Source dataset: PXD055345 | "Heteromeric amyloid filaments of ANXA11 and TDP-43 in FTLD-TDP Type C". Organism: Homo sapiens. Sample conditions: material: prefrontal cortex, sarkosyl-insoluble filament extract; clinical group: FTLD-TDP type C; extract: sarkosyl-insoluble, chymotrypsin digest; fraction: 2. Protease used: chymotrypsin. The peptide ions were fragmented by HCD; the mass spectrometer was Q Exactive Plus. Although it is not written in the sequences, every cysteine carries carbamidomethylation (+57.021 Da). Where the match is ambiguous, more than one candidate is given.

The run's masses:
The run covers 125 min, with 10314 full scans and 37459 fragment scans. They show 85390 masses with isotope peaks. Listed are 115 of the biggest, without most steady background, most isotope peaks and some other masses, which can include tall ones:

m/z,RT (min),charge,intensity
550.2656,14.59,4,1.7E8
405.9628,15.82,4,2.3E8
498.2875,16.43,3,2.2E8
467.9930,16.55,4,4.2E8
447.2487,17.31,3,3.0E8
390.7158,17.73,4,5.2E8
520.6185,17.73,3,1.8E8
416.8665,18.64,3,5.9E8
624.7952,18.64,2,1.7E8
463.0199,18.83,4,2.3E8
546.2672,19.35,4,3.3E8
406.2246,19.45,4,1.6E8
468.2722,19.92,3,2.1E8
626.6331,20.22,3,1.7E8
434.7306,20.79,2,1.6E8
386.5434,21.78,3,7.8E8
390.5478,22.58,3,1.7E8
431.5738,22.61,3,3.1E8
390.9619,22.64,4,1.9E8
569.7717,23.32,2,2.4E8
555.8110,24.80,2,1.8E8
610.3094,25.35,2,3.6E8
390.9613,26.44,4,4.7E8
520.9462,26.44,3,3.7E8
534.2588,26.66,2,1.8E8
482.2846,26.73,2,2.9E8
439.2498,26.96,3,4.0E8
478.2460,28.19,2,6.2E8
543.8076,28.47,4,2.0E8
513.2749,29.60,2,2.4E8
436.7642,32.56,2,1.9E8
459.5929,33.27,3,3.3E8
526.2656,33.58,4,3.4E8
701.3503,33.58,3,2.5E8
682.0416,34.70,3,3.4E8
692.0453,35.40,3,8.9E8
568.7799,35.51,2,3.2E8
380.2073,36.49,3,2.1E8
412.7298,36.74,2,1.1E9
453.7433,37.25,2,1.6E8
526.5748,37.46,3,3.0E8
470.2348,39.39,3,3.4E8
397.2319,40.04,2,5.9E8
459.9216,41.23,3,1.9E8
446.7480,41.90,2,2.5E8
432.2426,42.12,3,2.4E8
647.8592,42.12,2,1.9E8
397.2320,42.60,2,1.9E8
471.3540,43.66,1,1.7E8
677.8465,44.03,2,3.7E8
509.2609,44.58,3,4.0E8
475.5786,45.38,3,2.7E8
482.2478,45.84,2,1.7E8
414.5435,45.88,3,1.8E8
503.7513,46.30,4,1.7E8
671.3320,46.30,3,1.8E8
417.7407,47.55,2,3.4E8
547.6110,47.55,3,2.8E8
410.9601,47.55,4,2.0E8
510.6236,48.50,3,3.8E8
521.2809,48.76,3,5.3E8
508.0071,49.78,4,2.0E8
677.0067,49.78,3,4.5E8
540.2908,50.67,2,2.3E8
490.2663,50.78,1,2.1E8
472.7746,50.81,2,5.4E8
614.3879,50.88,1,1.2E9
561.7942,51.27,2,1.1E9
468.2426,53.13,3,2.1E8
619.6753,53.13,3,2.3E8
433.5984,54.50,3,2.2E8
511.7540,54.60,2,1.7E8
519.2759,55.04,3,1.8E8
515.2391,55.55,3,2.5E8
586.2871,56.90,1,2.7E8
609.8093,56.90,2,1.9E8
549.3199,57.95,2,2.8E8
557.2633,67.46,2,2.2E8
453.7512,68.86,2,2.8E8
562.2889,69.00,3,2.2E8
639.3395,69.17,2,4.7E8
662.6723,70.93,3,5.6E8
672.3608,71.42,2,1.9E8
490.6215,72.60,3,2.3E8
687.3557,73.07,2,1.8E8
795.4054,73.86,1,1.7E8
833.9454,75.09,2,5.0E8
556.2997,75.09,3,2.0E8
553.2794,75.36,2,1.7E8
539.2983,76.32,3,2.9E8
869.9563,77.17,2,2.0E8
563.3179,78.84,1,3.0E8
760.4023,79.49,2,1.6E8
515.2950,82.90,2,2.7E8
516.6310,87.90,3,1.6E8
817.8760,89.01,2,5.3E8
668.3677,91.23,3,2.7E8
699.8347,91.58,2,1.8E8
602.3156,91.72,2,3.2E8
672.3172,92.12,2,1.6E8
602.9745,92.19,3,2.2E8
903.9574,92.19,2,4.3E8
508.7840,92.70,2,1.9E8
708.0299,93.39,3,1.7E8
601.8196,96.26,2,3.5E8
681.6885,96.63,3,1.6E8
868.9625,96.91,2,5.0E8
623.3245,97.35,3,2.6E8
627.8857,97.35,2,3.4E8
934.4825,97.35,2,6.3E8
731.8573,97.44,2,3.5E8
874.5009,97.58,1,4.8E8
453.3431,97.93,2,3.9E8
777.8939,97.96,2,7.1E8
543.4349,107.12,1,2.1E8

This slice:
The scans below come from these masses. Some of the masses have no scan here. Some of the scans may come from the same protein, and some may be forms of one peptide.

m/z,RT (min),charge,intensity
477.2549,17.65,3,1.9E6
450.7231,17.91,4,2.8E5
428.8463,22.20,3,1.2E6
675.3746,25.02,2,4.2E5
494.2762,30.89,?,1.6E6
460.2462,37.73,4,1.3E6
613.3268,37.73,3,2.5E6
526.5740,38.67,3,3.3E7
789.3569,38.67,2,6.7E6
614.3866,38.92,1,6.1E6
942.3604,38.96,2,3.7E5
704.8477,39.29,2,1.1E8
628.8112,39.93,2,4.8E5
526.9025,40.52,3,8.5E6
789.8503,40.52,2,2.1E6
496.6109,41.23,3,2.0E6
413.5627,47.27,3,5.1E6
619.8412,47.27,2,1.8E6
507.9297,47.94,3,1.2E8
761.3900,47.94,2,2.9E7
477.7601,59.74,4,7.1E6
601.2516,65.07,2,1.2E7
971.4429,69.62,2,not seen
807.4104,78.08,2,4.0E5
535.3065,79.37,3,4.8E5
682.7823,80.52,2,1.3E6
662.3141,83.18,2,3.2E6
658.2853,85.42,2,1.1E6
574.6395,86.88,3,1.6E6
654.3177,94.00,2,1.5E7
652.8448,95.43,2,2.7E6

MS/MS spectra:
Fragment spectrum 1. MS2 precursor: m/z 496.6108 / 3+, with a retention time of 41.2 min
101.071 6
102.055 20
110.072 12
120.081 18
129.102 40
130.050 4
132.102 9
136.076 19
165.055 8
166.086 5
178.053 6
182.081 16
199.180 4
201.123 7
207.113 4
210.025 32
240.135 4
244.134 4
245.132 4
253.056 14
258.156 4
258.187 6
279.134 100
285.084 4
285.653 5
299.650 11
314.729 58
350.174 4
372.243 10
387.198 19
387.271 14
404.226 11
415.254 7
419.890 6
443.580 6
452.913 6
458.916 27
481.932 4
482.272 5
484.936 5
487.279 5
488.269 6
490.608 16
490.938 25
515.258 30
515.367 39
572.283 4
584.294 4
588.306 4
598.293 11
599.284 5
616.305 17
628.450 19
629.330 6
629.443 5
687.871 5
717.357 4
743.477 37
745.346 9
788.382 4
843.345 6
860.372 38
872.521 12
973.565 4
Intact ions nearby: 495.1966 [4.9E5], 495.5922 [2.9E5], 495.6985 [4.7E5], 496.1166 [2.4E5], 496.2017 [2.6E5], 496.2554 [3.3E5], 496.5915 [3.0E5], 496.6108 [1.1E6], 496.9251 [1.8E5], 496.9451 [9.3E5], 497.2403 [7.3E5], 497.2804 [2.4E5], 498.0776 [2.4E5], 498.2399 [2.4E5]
Fragment matches: y1+ +L (132.102), y3+ +RV (387.271), y4+ +K (515.367), y4++ (258.187), y5+ +L (628.450), y5++ (314.729), y6+ +D (743.477), y6++ (372.243), y7+ +E (872.521), y8+ +T (973.565), b2+ +RT (258.156), b3+ +E (387.198), b4+ +Q (515.258), b5+ +T (616.305), b6+ +E (745.346), b7+ +D (860.372), b10++ +LKR (629.330), b5-H2O+ (598.293), b5-NH3+ (599.284), b5-H2O++ (299.650), b7-NH3+ (843.345), a5+ (588.306), a6+ (717.357), precursor-H2O+++ (490.608), precursor-NH3+++ (490.938), imm. Q (101.071), imm. E (102.055)
Peptide matches:
1) RTEQTEDLKRVL (0.99)

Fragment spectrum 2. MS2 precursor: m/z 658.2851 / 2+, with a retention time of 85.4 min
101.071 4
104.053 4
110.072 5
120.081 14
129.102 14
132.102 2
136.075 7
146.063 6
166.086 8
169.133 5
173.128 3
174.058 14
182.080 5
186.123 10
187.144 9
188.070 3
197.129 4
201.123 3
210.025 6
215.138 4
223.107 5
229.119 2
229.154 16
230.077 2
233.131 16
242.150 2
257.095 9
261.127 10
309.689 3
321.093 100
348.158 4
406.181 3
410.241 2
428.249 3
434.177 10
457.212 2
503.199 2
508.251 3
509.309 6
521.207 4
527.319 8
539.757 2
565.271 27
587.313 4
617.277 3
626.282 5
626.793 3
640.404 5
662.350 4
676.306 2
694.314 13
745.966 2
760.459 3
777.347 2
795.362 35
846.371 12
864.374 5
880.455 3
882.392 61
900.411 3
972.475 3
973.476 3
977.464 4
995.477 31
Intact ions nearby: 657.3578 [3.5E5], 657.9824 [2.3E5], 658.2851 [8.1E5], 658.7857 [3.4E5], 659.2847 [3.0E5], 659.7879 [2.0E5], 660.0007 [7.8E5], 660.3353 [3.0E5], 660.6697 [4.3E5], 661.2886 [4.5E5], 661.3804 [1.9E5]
Fragment matches: y1+ +F (166.086), y2+ +G (223.107), y4+ +RE (508.251), y5+ +G (565.271), y6+ +E (694.314), y7+ +T (795.362), y8+ +S (882.392), y9+ +L (995.477), b1+ +[Acetyl]-M (174.058), b2+ +M[Oxidation] (321.093), b3+ +L (434.177), b4+ +S (521.207), y6-H2O+ (676.306), y7-H2O+ (777.347), y9-H2O+ (977.464), b2-CH4SO+ (257.095), b4-CH4SO+ (457.212), b4-H2O+ (503.199), a1+ (146.063), a3+ (406.181), precursor-CH4SO++ (626.282), internal LS-CO (173.128), internal LS (201.123), internal M[Oxidation]L-CO (233.131), internal M[Oxidation]L (261.127), internal M[Oxidation]LS (348.158), imm. M (104.053), imm. F (120.081)
Peptide matches:
1) [Acetyl]-MM[Oxidation]LSTEGREGF (0.98)

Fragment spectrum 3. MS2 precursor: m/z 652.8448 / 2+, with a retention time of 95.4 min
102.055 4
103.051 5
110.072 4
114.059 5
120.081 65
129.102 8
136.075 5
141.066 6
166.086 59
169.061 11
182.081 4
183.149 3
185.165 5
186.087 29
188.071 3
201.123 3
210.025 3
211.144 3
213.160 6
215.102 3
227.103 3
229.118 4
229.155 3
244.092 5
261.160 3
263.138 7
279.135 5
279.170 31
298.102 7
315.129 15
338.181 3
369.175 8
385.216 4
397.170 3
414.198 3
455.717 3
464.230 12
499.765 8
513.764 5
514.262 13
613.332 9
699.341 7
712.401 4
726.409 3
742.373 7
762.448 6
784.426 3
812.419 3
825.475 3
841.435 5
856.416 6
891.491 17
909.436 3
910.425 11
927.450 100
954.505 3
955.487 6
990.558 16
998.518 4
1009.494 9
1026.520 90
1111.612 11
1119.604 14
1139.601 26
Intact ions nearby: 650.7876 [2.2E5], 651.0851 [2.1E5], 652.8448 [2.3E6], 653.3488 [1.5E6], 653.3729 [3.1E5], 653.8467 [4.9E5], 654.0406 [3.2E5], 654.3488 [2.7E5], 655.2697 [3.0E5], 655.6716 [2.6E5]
Fragment matches: y1+ +F (166.086), y2+ +L (279.170), y6+ (762.448), y7+ +E (891.491), y8+ +V (990.558), y9+ +E (1119.604), b2+ +AN (186.087), b3+ +E (315.129), b4+ +V (414.198), b6+ +ER (699.341), b7+ +L (812.419), b8+ +D (927.450), b8++ (464.230), b9+ +V (1026.520), b9++ (513.764), b10+ +L (1139.601), y2-H2O+ (261.160), b2-NH3+ (169.061), b3-NH3+ (298.102), b4-NH3+ (397.170), b8-H2O+ (909.436), b8-NH3+ (910.425), b8-NH3++ (455.717), b9-NH3+ (1009.494), a7+ (784.426), a9+ (998.518), a10+ (1111.612), internal VL-CO (185.165), internal EV-CO (201.123), internal VL (213.160), internal DV (215.102), internal EV (229.118), internal NE (244.092), internal VER (385.216), internal EVER (514.262), imm. E (102.055), imm. F (120.081)
Peptide matches:
1) ANEVERLDVLF (0.99)

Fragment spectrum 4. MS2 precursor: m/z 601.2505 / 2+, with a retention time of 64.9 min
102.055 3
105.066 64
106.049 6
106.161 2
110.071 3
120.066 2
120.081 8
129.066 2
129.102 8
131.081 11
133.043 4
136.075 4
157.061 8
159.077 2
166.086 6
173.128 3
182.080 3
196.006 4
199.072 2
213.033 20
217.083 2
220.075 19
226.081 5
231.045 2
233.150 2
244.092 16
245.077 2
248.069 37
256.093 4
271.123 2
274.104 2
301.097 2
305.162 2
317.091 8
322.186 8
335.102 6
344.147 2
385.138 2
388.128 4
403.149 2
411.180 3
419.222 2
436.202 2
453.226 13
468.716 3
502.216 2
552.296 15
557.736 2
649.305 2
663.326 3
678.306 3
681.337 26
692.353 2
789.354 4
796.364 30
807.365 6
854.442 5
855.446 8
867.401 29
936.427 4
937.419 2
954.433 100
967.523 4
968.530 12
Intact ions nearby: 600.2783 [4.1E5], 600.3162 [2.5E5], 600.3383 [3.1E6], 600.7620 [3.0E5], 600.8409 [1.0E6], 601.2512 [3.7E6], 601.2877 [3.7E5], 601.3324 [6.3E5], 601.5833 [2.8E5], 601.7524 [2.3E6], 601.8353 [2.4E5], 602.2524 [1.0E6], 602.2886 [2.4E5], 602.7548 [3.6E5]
Fragment matches: y1+ +F (166.086), y2+ +R (322.186), y3+ +M (453.226), y4+ +V (552.296), y5+ +E (681.337), y6+ +D (796.364), y7+ +A (867.401), y8+ +S (954.433), y9++ +C (557.736), b2+ +SC (248.069), b3+ +S (335.102), y2-NH3+ (305.162), y3-NH3+ (436.202), y5-H2O+ (663.326), y8-H2O+ (936.427), y8-H2O++ (468.716), b3-H2O+ (317.091), b4-H2O+ (388.128), a2+ (220.075), internal SA-CO (131.081), internal SA (159.077), internal DE-CO (217.083), internal DE (245.077), internal SAD-H2O (256.093), internal SAD (274.104), internal DEV (344.147), imm. E (102.055), imm. F (120.081), imm. C(cam) (133.043)
Peptide matches:
1) SCSADEVMRF (0.99)

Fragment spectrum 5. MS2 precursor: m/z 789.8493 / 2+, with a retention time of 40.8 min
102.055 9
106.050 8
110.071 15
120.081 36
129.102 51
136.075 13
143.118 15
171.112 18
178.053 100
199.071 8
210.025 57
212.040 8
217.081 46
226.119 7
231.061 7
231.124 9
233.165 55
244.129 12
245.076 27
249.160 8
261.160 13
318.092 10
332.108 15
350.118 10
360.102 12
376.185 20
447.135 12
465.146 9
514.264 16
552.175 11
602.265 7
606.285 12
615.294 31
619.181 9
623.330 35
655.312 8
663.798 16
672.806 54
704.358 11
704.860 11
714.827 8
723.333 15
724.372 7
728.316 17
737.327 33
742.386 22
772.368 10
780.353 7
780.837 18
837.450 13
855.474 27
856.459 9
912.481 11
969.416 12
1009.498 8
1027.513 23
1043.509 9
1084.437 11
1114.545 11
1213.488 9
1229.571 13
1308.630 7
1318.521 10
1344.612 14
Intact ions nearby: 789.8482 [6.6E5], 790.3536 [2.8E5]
Fragment matches: y1+ +S (106.050), y3+ +N[Deamidated]E (350.118), y4+ +D (465.146), y5+ +S (552.175), y11++ (602.265), y12+ +D (1318.521), b2+ +LF (261.160), b3+ +D (376.185), b6+ +KHT (742.386), b7+ +L (855.474), b8+ +G (912.481), b9+ +D (1027.513), b9++ (514.264), b10+ +S (1114.545), b11+ +D (1229.571), b11++ (615.294), b12+ +N[Deamidated] (1344.612), b12++ (672.806), b13++ +E (737.327), y2-H2O+ (217.081), y3-H2O+ (332.108), y4-H2O+ (447.135), b5-H2O+ (623.330), b6-H2O+ (724.372), b7-H2O+ (837.450), b9-H2O+ (1009.498), b11-H2O++ (606.285), b12-H2O++ (663.798), b13-H2O++ (728.316), a2+ (233.165), precursor-H2O++ (780.837), internal LG-CO (143.118), internal LG (171.112), internal DN[Deamidated] (231.061), internal DK (244.129), internal N[Deamidated]E (245.076), internal DSD (318.092), internal DN[Deamidated]E (360.102), imm. E (102.055), imm. H (110.071), imm. F (120.081)
Peptide matches:
1) LFDKHTLGDSDN[Deamidated]ES (0.99)

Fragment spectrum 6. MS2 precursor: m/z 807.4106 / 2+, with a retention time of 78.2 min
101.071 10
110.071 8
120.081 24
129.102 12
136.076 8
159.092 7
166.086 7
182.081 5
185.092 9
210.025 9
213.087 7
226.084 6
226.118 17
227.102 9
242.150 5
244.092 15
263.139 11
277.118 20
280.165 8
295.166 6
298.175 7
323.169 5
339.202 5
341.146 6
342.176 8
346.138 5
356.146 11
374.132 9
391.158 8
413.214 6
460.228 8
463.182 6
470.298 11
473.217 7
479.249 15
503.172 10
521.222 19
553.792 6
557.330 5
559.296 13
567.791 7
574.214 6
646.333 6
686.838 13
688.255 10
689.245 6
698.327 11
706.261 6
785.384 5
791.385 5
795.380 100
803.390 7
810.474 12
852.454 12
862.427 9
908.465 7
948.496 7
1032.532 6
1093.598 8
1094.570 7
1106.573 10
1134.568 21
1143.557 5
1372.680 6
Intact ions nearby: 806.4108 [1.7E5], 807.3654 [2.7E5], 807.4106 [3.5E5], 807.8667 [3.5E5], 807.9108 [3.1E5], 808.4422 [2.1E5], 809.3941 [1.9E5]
Fragment matches: y1+ +F (166.086), y4+ +PEE (521.222), y7+ +KAA (791.385), y8+ +A (862.427), y10+ +GI (1032.532), y13+ +PDQ (1372.680), y13++ (686.838), b3+ +GAL (242.150), b4+ +P (339.202), b12+ (1093.598), y2-H2O+ (277.118), y9-H2O++ (479.249), y11-NH3+ (1143.557), a2+ (101.071), internal PDQ (341.146), internal PEE (356.146), imm. F (120.081)
Peptide matches:
1) GALPDQGIAKAAPEEF (0.90)

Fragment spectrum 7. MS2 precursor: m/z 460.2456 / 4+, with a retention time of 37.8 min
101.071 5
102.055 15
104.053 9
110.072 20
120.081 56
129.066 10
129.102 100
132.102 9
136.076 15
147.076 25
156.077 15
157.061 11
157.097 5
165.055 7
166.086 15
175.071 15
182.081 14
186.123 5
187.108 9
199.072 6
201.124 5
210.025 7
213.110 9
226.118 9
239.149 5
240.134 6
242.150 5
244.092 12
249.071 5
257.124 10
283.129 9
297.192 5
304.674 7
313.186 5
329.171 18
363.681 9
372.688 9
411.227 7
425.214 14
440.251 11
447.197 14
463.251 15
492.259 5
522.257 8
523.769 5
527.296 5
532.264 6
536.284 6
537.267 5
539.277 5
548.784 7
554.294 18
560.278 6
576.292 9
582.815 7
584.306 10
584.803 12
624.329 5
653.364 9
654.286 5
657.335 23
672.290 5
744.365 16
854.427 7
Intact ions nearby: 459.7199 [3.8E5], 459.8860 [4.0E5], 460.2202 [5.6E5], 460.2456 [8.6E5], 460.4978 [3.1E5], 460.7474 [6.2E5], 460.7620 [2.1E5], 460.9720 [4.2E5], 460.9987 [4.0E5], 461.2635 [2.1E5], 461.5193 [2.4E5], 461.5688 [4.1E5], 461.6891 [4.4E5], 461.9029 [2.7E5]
Fragment matches: y1+ +Y (182.081), y2+ +T (283.129), y3+ +K (411.227), y4+ +Q (539.277), y7+ +SDL (854.427), y9++ +NK (548.784), y10++ +A (584.306), b10++ (536.284), y4-NH3+ (522.257), b2-H2O+ (199.072), b4-H2O+ (440.251), b5-H2O+ (554.294), b6-H2O+ (653.364), b10-H2O++ (527.296), b11-H2O++ (584.803), a1+ (102.055), imm. Q (101.071), imm. Y (136.076)
Peptide matches:
1) ESLKNVANKSDLQKTY (0.99)
Another precursor seems to contribute: SSSPIHSGF (2+, m/z 459.72): y1+ (166.086), b2+ (175.071), y4+ (447.197), y5+ (560.278), y6+ (657.335), y7+ (744.365)

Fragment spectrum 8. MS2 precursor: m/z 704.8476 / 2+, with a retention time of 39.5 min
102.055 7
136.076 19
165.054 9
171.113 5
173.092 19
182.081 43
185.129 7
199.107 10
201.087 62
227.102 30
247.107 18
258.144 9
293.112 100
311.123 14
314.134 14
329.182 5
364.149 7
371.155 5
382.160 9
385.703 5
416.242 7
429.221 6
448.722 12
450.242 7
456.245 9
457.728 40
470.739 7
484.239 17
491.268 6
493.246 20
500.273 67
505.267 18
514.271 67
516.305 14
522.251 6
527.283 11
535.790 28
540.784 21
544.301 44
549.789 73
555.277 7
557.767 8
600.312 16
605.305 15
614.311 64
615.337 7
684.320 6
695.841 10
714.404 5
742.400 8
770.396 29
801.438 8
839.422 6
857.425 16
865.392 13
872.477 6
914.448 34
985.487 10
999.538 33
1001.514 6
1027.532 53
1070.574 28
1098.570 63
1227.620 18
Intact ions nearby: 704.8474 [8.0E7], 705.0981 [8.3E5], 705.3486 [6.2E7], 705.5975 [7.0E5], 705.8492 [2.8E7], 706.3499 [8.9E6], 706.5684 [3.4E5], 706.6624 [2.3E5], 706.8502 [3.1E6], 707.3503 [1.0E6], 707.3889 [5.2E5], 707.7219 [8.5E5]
Fragment matches: y1+ +Y (182.081), y2+ +E (311.123), y3+ +A (382.160), y8+ (865.392), b3+ +RKM (416.242), b5+ +GA (544.301), b7+ +PE (770.396), b7++ (385.703), b8+ +S (857.425), b8++ (429.221), b9+ +G (914.448), b9++ (457.728), b10+ +L (1027.532), b10++ (514.271), b11+ +A (1098.570), b11++ (549.789), b12+ +E (1227.620), b12++ (614.311), y2-H2O+ (293.112), y3-H2O+ (364.149), b8-H2O+ (839.422), b9-H2O++ (448.722), b10-H2O++ (505.267), b11-H2O++ (540.784), b12-H2O++ (605.305), a5+ (516.305), a7+ (742.400), a10+ (999.538), a11+ (1070.574), precursor-H2O++ (695.841), internal GL (171.113), internal AE-CO (173.092), internal LA (185.129), internal PE-CO (199.107), internal AE (201.087), internal PE (227.102), internal SGL (258.144), internal PES (314.134), internal SGLA (329.182), internal PESG (371.155), internal PESGL (484.239), internal PESGLA (555.277), imm. E (102.055), imm. Y (136.076)
Peptide matches:
1) RKMGAPESGLAEY (0.99)

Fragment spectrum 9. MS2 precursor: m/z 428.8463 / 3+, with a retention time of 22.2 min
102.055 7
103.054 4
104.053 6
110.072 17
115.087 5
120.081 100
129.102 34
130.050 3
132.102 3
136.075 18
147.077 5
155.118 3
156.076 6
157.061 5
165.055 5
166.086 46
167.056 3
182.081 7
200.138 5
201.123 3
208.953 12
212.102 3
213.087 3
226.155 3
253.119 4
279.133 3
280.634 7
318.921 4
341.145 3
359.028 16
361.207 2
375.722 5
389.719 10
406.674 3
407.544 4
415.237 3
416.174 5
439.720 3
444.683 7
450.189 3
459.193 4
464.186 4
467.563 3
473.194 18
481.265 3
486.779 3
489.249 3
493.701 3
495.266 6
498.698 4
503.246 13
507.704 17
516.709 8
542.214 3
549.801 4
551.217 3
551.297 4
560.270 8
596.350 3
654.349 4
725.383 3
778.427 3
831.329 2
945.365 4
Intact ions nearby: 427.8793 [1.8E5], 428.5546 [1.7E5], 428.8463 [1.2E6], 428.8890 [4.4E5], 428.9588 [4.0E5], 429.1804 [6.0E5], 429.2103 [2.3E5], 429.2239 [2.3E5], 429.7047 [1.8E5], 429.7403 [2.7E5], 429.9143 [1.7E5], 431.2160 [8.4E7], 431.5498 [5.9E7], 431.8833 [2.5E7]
Fragment matches: y1+ +F (166.086), y2+ +S (253.119), b7+ (831.329), b7++ (416.174), b8++ +G (444.683), b9++ +G (473.194), b10++ +S (516.709), b9-H2O++ (464.186), b10-H2O++ (507.704), imm. H (110.072), imm. F (120.081), imm. Y (136.075)
Peptide matches:
1) SDHRYGDGGSSF (0.90)

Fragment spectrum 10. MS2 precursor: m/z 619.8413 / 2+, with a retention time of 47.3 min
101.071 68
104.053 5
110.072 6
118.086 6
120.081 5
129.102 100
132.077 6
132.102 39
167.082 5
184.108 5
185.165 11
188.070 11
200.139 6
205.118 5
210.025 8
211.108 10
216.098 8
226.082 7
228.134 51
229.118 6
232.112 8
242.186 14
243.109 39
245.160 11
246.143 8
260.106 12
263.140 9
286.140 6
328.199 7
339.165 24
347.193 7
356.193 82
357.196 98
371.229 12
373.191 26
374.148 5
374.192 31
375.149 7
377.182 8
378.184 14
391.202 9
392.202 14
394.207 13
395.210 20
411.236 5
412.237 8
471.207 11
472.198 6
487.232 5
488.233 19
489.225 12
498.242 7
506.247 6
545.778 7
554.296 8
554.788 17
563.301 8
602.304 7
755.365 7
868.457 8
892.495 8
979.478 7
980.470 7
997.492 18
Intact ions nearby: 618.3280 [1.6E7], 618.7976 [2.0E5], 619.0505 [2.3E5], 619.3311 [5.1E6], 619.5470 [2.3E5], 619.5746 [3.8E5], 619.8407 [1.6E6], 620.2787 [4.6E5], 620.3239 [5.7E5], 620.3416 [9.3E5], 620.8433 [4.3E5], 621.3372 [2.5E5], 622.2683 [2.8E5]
Fragment matches: y1+ +L (132.102), y2+ +N (246.143), y3+ +T (347.193), y7+ (755.365), y7++ (378.184), y8+ +L (868.457), y9+ +E (997.492), y10++ +K (563.301), b2+ +IK (242.186), b3+ +E (371.229), b8+ (892.495), b10++ +TN (554.296), y2-H2O+ (228.134), y2-NH3+ (229.118), y9-H2O+ (979.478), y9-NH3+ (980.470), y10-NH3++ (554.788), b10-NH3++ (545.778), imm. H (110.072)
Peptide matches:
1) IKELGDHVTNL (0.99)

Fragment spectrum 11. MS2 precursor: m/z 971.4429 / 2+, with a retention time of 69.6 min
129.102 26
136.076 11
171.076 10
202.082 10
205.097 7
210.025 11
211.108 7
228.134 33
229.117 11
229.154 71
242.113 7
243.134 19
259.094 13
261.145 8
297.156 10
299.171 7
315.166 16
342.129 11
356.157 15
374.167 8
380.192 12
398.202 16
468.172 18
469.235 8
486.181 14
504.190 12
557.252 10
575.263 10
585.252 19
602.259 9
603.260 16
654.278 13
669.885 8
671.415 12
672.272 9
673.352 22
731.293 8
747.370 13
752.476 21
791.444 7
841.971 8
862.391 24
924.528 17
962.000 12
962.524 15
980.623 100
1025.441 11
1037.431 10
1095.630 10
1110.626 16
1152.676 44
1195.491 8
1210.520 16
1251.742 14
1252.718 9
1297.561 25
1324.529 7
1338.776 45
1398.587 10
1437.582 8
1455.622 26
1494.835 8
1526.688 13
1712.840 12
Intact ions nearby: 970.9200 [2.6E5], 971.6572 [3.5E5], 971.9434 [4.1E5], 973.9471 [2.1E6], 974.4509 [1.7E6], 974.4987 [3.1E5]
Fragment matches: y2+ +EL (261.145), y6+ (747.370), y7+ +D (862.391), y8+ +Y (1025.441), y11+ +GGA (1210.520), y12+ +S (1297.561), y14+ +GT (1455.622), y15+ +A (1526.688), b2+ +LN (228.134), b3+ +S (315.166), y2-H2O+ (243.134), b2-NH3+ (211.108), b3-H2O+ (297.156), b4-H2O+ (398.202), b5-H2O+ (469.235), internal SGG (202.082), internal NSTA (374.167), imm. Y (136.076)
Peptide matches:
1) LNSTAGTSGGAYDHSYVEL (0.99)

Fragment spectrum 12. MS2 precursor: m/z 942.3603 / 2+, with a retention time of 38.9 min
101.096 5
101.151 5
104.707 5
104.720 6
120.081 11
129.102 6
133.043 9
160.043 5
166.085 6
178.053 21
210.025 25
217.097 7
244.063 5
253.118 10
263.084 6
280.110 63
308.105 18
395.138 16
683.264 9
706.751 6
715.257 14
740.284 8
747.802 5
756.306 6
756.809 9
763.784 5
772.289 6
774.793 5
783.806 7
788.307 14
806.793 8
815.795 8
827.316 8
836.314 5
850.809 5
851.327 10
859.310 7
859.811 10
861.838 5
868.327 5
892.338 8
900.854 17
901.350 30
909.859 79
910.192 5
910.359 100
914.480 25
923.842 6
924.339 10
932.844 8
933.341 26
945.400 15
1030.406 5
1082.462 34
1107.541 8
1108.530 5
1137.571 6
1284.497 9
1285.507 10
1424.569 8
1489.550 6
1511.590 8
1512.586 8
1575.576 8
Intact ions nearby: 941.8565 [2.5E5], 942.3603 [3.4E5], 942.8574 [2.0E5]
Fragment matches: y1+ +F (166.085), y2+ +S (253.118), y9+ (945.400), y10+ +H (1082.462), y15++ (788.307), y16++ +F (861.838), b2+ +CF (308.105), b3+ +S (395.138), b12++ (715.257), b14++ +GG (772.289), b15++ +S (815.795), b16++ +S (859.310), y14-CH4SO+ (1424.569), y15-CH4SO++ (756.306), b9-CH4SO+ (1030.406), b12-NH3++ (706.751), b14-NH3++ (763.784), b15-H2O++ (806.793), b16-NH3++ (850.809), a1+ (133.043), a2+ (280.110), precursor-CH4SO++ (909.859), precursor-H2O++ (932.844), precursor-NH3++ (933.341), imm. F (120.081), y15-CH4SO++ isotope (756.809), b16++ isotope (859.811), precursor-CH4SO++ isotope (910.359)
Peptide matches:
1) CFSGM[Oxidation]SDHRYGDGGSSF selected as M+1 (0.99)

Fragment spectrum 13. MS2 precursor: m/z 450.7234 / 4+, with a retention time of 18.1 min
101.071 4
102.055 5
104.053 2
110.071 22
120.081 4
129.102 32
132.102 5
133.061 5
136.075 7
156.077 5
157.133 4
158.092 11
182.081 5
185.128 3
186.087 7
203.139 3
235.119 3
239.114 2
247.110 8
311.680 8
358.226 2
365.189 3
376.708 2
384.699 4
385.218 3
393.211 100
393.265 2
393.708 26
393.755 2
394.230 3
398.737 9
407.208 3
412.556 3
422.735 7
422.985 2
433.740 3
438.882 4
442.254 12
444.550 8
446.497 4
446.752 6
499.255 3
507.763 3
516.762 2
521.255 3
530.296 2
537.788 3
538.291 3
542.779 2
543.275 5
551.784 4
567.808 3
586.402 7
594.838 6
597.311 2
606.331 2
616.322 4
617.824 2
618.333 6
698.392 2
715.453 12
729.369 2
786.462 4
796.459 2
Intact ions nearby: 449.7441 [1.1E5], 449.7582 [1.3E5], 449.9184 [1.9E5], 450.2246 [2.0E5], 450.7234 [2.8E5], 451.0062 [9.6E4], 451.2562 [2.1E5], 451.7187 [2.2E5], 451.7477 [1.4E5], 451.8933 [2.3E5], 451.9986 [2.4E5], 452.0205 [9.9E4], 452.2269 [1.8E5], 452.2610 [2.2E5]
Fragment matches: nothing assigned
Peptide matches: none found

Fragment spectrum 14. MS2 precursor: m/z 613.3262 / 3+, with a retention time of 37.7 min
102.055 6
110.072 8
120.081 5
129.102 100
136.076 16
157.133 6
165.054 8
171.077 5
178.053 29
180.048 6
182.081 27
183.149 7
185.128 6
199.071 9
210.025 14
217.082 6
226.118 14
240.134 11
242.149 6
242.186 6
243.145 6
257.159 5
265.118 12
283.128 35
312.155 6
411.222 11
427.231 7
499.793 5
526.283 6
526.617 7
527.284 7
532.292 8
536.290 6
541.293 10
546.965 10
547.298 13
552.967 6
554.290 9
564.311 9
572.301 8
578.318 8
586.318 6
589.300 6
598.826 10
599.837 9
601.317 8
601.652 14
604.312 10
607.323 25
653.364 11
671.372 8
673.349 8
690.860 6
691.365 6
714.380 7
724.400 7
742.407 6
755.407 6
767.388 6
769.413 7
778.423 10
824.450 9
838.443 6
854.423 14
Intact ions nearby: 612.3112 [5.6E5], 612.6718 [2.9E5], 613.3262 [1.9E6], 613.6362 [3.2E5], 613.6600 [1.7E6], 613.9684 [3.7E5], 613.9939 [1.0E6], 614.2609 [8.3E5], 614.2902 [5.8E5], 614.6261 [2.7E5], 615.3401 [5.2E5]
Same neutral mass as scan 7, in a different charge state and at about the same time. Recurring here: scan 7's b10++, y1+, y2+, y3+ and y7+.
Fragment matches: y1+ +Y (182.081), y2+ +T (283.128), y3+ +K (411.222), y6+ +DLQ (767.388), y7+ +S (854.423), y12++ (690.860), b2+ +ES (217.082), b5+ +LKN (572.301), b6+ +V (671.372), b7+ +A (742.407), b10++ +NKS (536.290), b13++ +DLQ (714.380), b14++ +K (778.423), y2-H2O+ (265.118), b2-H2O+ (199.071), b3-H2O+ (312.155), b5-H2O+ (554.290), b6-H2O+ (653.364), b7-H2O+ (724.400), b8-H2O+ (838.443), b10-H2O++ (527.284), b14-H2O++ (769.413), a1+ (102.055), precursor-H2O+++ (607.323), imm. Y (136.076), y12++ isotope (691.365)
Peptide matches:
1) ESLKNVANKSDLQKTY (0.99)

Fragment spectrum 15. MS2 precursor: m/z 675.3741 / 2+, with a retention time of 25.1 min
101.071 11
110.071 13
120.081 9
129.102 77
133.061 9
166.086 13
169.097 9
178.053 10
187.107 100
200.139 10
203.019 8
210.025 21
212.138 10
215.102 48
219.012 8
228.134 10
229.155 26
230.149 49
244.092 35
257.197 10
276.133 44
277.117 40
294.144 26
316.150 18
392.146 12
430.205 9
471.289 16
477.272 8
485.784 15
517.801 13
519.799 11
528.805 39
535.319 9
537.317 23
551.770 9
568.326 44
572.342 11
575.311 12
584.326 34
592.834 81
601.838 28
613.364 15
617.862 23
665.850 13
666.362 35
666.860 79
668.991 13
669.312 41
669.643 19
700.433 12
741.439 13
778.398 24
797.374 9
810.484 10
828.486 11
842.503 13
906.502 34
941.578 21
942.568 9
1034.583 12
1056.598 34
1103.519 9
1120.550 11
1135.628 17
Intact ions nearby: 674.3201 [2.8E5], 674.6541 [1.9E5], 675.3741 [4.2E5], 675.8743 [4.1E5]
Fragment matches: y1+ +F (166.086), y2+ +Q (294.144), y6+ (778.398), y7+ +K (906.502), y8+ +K (1034.583), y8++ (517.801), y9+ +T (1135.628), y9++ (568.326), y10++ +V (617.862), b2+ +DV (215.102), b3+ +T (316.150), b5+ +KK (572.342), b6+ +K (700.433), b7+ +Q (828.486), b8+ +I (941.578), b8++ (471.289), b9+ +D (1056.598), b9++ (528.805), b10++ +Q (592.834), y2-H2O+ (276.133), y2-NH3+ (277.117), y3-NH3+ (392.146), b7-H2O+ (810.484), b9-H2O++ (519.799), b10-NH3++ (584.326), a2+ (187.107), precursor-H2O++ (666.362), precursor-NH3++ (666.860), internal TK-H2O (212.138), internal TK (230.149), internal DQ (244.092), internal KK (257.197), imm. Q (101.071), imm. F (120.081)
Peptide matches:
1) DVTKKKQIDQF (0.99)

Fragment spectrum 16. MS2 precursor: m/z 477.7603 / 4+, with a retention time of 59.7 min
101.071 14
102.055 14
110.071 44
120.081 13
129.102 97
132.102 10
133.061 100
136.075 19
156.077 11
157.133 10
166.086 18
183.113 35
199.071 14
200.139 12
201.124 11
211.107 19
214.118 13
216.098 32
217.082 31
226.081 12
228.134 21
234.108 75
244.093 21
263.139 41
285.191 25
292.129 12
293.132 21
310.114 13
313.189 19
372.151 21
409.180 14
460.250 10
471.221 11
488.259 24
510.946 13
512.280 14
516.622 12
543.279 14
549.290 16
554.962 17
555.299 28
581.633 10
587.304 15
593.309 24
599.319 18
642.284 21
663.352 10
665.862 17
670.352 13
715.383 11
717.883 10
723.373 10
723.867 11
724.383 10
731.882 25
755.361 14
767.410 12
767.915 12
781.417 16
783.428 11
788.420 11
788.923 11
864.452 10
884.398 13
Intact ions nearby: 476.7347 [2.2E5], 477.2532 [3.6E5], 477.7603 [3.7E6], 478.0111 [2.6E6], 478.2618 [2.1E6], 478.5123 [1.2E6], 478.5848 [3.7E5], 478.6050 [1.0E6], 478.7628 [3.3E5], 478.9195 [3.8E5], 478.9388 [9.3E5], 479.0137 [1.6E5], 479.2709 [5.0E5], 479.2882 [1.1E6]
Fragment matches: y1+ +N (133.061), y2+ +T (234.108), y5++ +DHV (293.132), y6+ +G (642.284), y7+ +L (755.361), y8+ +E (884.398), b2+ +LN (228.134), b7+ (783.428), b14++ (788.420), y2-H2O+ (216.098), y2-NH3+ (217.082), y14-H2O++ (767.410), y14-NH3++ (767.915), b2-NH3+ (211.107), a2+ (200.139), internal GDH (310.114), internal NEQ (372.151), internal GDHV (409.180), imm. Q (101.071), imm. E (102.055), imm. H (110.071), b14++ isotope (788.923)
Peptide matches:
1) LNEQVKAIKELGDHVTN (0.65)
2) NEQVKAIKELGDHVTNL (0.20)

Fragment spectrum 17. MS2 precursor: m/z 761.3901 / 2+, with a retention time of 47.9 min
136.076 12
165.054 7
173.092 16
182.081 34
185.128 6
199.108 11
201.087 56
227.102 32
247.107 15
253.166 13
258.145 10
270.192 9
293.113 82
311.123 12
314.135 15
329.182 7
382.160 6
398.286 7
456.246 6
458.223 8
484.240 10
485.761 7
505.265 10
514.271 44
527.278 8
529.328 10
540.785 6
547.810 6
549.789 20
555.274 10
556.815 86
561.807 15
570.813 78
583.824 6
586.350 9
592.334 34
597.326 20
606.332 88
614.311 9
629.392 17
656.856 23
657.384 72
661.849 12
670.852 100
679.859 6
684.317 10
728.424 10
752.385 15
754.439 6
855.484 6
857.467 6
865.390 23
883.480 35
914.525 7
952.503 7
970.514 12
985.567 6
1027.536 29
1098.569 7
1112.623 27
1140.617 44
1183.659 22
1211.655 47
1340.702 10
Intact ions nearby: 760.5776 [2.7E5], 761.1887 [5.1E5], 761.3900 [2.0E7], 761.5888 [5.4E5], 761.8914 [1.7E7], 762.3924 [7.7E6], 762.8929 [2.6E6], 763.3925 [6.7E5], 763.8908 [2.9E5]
Compared with scan 8, this peptide measures about 113.08 Da heavier. Recurring here: that scan's y1+, y2+, y3+ and y8+. Moved by the same mass, divided by the ion's charge: that scan's b3+ to 529.328 (b4+ here), b5+ to 657.384 (b6+ here), b7+ to 883.480 (b8+ here), b8+ to 970.514 (b9+ here), b8++ to 485.761 (b9++ here).
Fragment matches: y1+ +Y (182.081), y2+ +E (311.123), y3+ +A (382.160), y8+ (865.390), b2+ +LR (270.192), b3+ +K (398.286), b4+ +M (529.328), b5+ +G (586.350), b6+ +A (657.384), b7+ +P (754.439), b8+ +E (883.480), b9+ +S (970.514), b9++ (485.761), b10+ +G (1027.536), b10++ (514.271), b11+ +L (1140.617), b11++ (570.813), b12+ +A (1211.655), b12++ (606.332), b13+ +E (1340.702), b13++ (670.852), y2-H2O+ (293.113), b2-NH3+ (253.166), b9-H2O+ (952.503), b10-H2O++ (505.265), b11-H2O++ (561.807), b12-H2O++ (597.326), b13-H2O++ (661.849), a6+ (629.392), a8+ (855.484), a11+ (1112.623), a12+ (1183.659), precursor-H2O++ (752.385), internal AE-CO (173.092), internal LA (185.128), internal PE-CO (199.108), internal AE (201.087), internal PE (227.102), internal SGL (258.145), internal PES (314.135), internal SGLA (329.182), internal PESGL (484.240), internal PESGLA (555.274), imm. Y (136.076)
Peptide matches:
1) LRKMGAPESGLAEY (0.99)

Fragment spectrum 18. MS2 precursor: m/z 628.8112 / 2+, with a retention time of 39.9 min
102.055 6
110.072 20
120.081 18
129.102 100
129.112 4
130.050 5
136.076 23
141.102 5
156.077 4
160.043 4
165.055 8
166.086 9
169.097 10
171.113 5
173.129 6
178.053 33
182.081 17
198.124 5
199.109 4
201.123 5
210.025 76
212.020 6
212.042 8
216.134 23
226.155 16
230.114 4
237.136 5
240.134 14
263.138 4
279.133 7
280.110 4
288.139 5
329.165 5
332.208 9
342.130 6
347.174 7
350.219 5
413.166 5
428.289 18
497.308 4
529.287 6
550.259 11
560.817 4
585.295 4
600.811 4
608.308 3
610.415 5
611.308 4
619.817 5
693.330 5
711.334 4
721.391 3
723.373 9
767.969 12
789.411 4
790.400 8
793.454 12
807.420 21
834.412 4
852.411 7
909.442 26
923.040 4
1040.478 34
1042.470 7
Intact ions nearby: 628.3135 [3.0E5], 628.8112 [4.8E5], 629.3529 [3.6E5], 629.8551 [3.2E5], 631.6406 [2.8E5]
Fragment matches: y1+ +F (166.086), y6+ (723.373), y7+ +E (852.411), y8+ +G (909.442), y9+ +M (1040.478), b2+ +SK (216.134), b3+ +M (347.174), y7-H2O+ (834.412), b2-H2O+ (198.124), b2-NH3+ (199.109), b3-H2O+ (329.165), imm. E (102.055), imm. F (120.081), imm. R (129.112)
Peptide matches:
1) SKMGESSLRNF selected as M+1 (0.99)

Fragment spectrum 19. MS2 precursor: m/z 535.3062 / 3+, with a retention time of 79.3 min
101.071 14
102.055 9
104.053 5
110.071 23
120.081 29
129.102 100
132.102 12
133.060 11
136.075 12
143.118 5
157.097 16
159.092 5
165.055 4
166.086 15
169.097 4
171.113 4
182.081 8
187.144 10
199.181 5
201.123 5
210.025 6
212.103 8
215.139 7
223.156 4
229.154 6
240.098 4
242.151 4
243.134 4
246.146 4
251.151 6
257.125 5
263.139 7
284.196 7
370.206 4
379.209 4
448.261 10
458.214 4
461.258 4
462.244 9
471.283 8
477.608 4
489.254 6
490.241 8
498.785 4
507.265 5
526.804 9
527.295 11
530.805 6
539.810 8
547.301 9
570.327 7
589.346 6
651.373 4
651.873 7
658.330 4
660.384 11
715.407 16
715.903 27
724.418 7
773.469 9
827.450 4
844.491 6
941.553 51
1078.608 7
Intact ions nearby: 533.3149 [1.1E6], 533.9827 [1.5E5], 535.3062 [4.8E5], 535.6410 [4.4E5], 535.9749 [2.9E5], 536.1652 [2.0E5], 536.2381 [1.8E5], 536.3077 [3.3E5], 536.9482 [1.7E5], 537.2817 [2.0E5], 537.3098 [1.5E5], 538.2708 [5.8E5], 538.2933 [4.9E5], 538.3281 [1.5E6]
Fragment matches: y1+ +F (166.086), y2+ +P (263.139), y4+ +QR (547.301), y5+ +I (660.384), y6+ +L (773.469), y7+ +A (844.491), y8+ +P (941.553), y8++ (471.283), y9+ +H (1078.608), y9++ (539.810), y12++ +QQL (724.418), b2+ +GV (157.097), y11-NH3++ (651.873), y12-NH3++ (715.903), a2+ (129.102), internal PA (169.097), internal LH-CO (223.156), internal QL (242.151), internal LH (251.151), internal QQ (257.125), internal QQL (370.206), internal QLH (379.209), internal QQLH (507.265), imm. Q (101.071), imm. H (110.071), imm. F (120.081)
Peptide matches:
1) GVQQLHPALIQRPF (0.99)

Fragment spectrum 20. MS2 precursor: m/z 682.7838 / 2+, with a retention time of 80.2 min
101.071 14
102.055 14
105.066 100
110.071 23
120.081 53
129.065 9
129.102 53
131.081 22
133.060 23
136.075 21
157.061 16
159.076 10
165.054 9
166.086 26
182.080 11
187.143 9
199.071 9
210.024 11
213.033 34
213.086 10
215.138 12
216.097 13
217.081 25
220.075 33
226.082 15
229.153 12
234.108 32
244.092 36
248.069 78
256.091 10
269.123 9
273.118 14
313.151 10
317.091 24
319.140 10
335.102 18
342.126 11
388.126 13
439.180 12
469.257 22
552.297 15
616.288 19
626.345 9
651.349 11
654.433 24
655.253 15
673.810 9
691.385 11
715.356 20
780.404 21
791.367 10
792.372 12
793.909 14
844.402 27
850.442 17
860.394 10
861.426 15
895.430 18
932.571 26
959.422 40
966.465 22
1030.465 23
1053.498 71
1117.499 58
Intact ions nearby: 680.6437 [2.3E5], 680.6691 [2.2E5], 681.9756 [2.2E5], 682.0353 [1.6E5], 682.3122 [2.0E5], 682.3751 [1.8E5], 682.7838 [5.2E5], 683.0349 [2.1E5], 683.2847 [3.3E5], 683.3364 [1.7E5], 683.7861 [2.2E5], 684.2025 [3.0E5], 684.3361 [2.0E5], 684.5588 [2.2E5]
Relative to scan 4, this peptide measures about 163.07 Da heavier. Recurring here: scan 4's b2+, b3+ and y1+. Shifted by that mass: that scan's y3+ to 616.288 (y4+ here), y4+ to 715.356 (y5+ here), y5+ to 844.402 (y6+ here), y6+ to 959.422 (y7+ here), y7+ to 1030.465 (y8+ here).
Fragment matches: y1+ +F (166.086), y2+ +F (313.151), y3+ +R (469.257), y4+ +M[Oxidation] (616.288), y5+ +V (715.356), y6+ +E (844.402), y7+ +D (959.422), y8+ +A (1030.465), y9+ +S (1117.499), b2+ +SC (248.069), b3+ +S (335.102), y6-CH4SO+ (780.404), y7-CH4SO+ (895.430), y8-CH4SO+ (966.465), y9-CH4SO+ (1053.498), b3-H2O+ (317.091), b4-H2O+ (388.126), a2+ (220.075), imm. E (102.055), imm. F (120.081)
Peptide matches:
1) SCSADEVM[Oxidation]RFF (0.99)

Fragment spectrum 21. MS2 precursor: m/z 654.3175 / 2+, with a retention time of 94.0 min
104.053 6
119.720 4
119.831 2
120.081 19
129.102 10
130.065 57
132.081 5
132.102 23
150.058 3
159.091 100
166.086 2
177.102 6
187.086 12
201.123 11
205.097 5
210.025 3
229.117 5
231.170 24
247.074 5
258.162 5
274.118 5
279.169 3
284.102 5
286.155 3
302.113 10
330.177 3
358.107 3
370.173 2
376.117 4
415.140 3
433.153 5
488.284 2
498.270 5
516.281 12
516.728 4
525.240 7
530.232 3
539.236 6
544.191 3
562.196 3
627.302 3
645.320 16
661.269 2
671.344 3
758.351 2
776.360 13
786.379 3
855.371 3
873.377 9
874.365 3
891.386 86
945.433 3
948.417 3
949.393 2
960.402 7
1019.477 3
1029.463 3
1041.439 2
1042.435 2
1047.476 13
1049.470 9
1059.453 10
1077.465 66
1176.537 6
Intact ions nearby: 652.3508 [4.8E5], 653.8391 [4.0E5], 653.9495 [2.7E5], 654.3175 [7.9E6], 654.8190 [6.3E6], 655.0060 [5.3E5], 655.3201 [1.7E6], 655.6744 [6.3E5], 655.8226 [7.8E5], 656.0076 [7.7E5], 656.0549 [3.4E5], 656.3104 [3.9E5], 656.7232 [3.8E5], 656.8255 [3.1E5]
Fragment matches: y1+ +L (132.102), y2+ +V (231.170), b3+ +KSN (330.177), b5+ +SV (516.281), b6+ +E (645.320), b7+ +M (776.360), b8+ +D (891.386), b9+ +W (1077.465), b9++ (539.236), b10+ +V (1176.537), b5-H2O+ (498.270), b7-H2O+ (758.351), b8-H2O+ (873.377), b8-NH3+ (874.365), b9-H2O+ (1059.453), b9-H2O++ (530.232), a5+ (488.284), a9+ (1049.470), internal VE-CO (201.123), internal VE (229.117), internal MD (247.074), internal WV-CO (258.162), internal DW-CO (274.118), internal WV (286.155), internal DW (302.113), internal EMD-H2O (358.107), internal EMD (376.117), internal MDW (433.153), internal EMDW (562.196), imm. M (104.053), imm. W (159.091)
Peptide matches:
1) KSNSVEMDWVL (0.99)

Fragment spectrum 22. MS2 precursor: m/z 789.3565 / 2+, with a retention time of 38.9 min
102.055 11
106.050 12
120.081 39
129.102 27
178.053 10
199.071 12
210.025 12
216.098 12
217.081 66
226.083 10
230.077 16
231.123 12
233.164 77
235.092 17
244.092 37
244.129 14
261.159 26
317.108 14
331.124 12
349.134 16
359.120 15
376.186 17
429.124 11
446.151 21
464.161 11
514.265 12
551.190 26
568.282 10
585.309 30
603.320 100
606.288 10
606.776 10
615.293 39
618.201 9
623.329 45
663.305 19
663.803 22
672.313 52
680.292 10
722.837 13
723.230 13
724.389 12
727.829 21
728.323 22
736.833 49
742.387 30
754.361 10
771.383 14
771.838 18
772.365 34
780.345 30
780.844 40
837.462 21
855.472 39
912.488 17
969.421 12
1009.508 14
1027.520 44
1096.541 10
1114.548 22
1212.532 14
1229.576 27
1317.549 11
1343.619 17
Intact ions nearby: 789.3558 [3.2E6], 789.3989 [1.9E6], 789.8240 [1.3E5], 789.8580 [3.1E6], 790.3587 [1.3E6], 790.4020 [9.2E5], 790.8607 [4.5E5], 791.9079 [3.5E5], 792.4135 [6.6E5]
Relative to scan 5, this peptide measures about 0.99 Da lighter. Recurring here: scan 5's b7+, b8+, b9+, b9++, b10+, b11+, b11++ and y1+. Moved by the same mass, divided by the ion's charge: that scan's b12+ to 1343.619, b12++ to 672.313, b13++ to 736.833, y3+ to 349.134, y4+ to 464.161.
Fragment matches: y1+ +S (106.050), y2+ +E (235.092), y3+ +N (349.134), y4+ +D (464.161), y5+ +S (551.190), y12+ (1317.549), b2+ +LF (261.159), b3+ +D (376.186), b6+ +KHT (742.387), b7+ +L (855.472), b8+ +G (912.488), b9+ +D (1027.520), b9++ (514.265), b10+ +S (1114.548), b11+ +D (1229.576), b11++ (615.293), b12+ +N (1343.619), b12++ (672.313), b13++ +E (736.833), y2-H2O+ (217.081), y3-H2O+ (331.124), y4-H2O+ (446.151), b5-H2O+ (623.329), b7-H2O+ (837.462), b9-H2O+ (1009.508), b10-H2O+ (1096.541), b11-H2O++ (606.288), b11-NH3++ (606.776), b12-H2O++ (663.305), b12-NH3++ (663.803), b13-H2O++ (727.829), b13-NH3++ (728.323), a2+ (233.164), precursor-H2O++ (780.345), precursor-NH3++ (780.844), internal NE-CO (216.098), internal NE-H2O (226.083), internal DN (230.077), internal NE (244.092), internal DK (244.129), internal SDN (317.108), internal DNE (359.120), imm. E (102.055), imm. F (120.081)
Peptide matches:
1) LFDKHTLGDSDNES (0.99)

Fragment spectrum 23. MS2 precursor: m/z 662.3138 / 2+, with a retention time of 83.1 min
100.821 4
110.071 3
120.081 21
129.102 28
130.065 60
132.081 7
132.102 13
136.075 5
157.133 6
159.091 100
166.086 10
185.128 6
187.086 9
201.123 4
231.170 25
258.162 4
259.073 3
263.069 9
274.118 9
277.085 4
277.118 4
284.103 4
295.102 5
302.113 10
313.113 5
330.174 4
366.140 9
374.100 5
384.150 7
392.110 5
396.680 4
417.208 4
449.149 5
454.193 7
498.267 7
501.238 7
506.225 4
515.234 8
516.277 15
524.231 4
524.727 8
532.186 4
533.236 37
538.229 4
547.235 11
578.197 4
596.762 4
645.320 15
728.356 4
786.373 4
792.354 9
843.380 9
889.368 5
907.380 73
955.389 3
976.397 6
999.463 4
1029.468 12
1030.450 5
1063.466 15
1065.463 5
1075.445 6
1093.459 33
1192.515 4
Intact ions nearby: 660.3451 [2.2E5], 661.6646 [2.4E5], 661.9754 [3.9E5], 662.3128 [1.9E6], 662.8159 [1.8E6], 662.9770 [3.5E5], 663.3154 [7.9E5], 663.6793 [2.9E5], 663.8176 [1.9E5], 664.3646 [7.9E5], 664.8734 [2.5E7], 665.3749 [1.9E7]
Against scan 21, the neutral mass is about 15.99 Da heavier. Recurring here: scan 21's b3+, b5+, b6+, y1+ and y2+. Moved by the same mass, divided by the ion's charge: that scan's b7+ to 792.354, b8+ to 907.380, b9+ to 1093.459, b9++ to 547.235.
Fragment matches: y1+ +L (132.102), y2+ +V (231.170), b3+ +KSN (330.174), b4+ +S (417.208), b5+ +V (516.277), b6+ +E (645.320), b7+ +M[Oxidation] (792.354), b7++ (396.680), b8+ +D (907.380), b8++ (454.193), b9+ +W (1093.459), b9++ (547.235), b10++ +V (596.762), b5-H2O+ (498.267), b7-CH4SO+ (728.356), b8-CH4SO+ (843.380), b8-H2O+ (889.368), b9-CH4SO+ (1029.468), b9-H2O+ (1075.445), b9-H2O++ (538.229), a9+ (1065.463), internal EM[Oxidation]-H2O (259.073), internal M[Oxidation]D (263.069), internal DW-CO (274.118), internal EM[Oxidation] (277.085), internal DW (302.113), internal EM[Oxidation]D-H2O (374.100), internal EM[Oxidation]D (392.110), internal M[Oxidation]DW (449.149), imm. W (159.091)
Peptide matches:
1) KSNSVEM[Oxidation]DWVL (0.99)

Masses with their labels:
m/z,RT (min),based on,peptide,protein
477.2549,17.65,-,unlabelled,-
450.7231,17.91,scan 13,unlabelled,-
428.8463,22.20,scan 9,SDHRYGDGGSSF,HNRNPH2
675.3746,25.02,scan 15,DVTKKKQIDQF,BDH2
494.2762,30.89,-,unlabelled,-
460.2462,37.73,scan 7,ESLKNVANKSDLQKTY,CTNNA3
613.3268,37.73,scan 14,ESLKNVANKSDLQKTY,CTNNA3
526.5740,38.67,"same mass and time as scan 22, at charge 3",LFDKHTLGDSDNES,FTH1
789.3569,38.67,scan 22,LFDKHTLGDSDNES,FTH1
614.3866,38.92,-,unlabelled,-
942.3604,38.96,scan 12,CFSGM[Oxidation]SDHRYGDGGSSF selected as M+1,HNRNPH2
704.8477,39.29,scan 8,RKMGAPESGLAEY,FTH1
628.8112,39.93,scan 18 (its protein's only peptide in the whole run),SKMGESSLRNF selected as M+1,SMARCA5 (rests on one peptide)
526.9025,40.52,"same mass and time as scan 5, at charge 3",LFDKHTLGDSDN[Deamidated]ES,FTH1
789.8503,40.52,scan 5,LFDKHTLGDSDN[Deamidated]ES,FTH1
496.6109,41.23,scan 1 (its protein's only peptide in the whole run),RTEQTEDLKRVL,CPPED1 (rests on one peptide)
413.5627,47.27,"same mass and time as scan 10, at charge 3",IKELGDHVTNL,FTH1
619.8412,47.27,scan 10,IKELGDHVTNL,FTH1
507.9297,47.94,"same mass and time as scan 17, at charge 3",LRKMGAPESGLAEY,FTH1
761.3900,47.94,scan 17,LRKMGAPESGLAEY,FTH1
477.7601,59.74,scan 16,LNEQVKAIKELGDHVTN (uncertain),-
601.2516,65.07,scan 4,SCSADEVMRF,HNRNPH2
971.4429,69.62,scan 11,LNSTAGTSGGAYDHSYVEL,HNRNPH2
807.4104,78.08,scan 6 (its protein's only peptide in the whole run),GALPDQGIAKAAPEEF,IGBP1 (rests on one peptide)
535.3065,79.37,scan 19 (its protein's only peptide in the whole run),GVQQLHPALIQRPF,RBM24 (rests on one peptide)
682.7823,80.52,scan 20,SCSADEVM[Oxidation]RFF,HNRNPH2
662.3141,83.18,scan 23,KSNSVEM[Oxidation]DWVL,HNRNPH2
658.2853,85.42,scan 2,[Acetyl]-MM[Oxidation]LSTEGREGF,HNRNPH2
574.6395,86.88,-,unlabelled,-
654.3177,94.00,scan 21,KSNSVEMDWVL,HNRNPH2
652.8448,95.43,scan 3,ANEVERLDVLF,BDH2

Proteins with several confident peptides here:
- Scans 2, 4, 9, 11, 12, 20, 21 and 23: 7 peptides of Heterogeneous nuclear ribonucleoprotein H2 (HNRNPH2, P55795). These scans cover residues 1-11, 21-31, 87-97, 267-283 and 361-379 of its 449 residues.
- Scans 3 and 15: 2 peptides of Dehydrogenase/reductase SDR family member 6 (BDH2, Q9BUT1). These scans cover residues 58-79 of its 245 residues.
- Scans 5, 8, 10, 17 and 22: 4 peptides of Ferritin heavy chain (FTH1, P02794). These scans cover residues 146-183 of its 183 residues.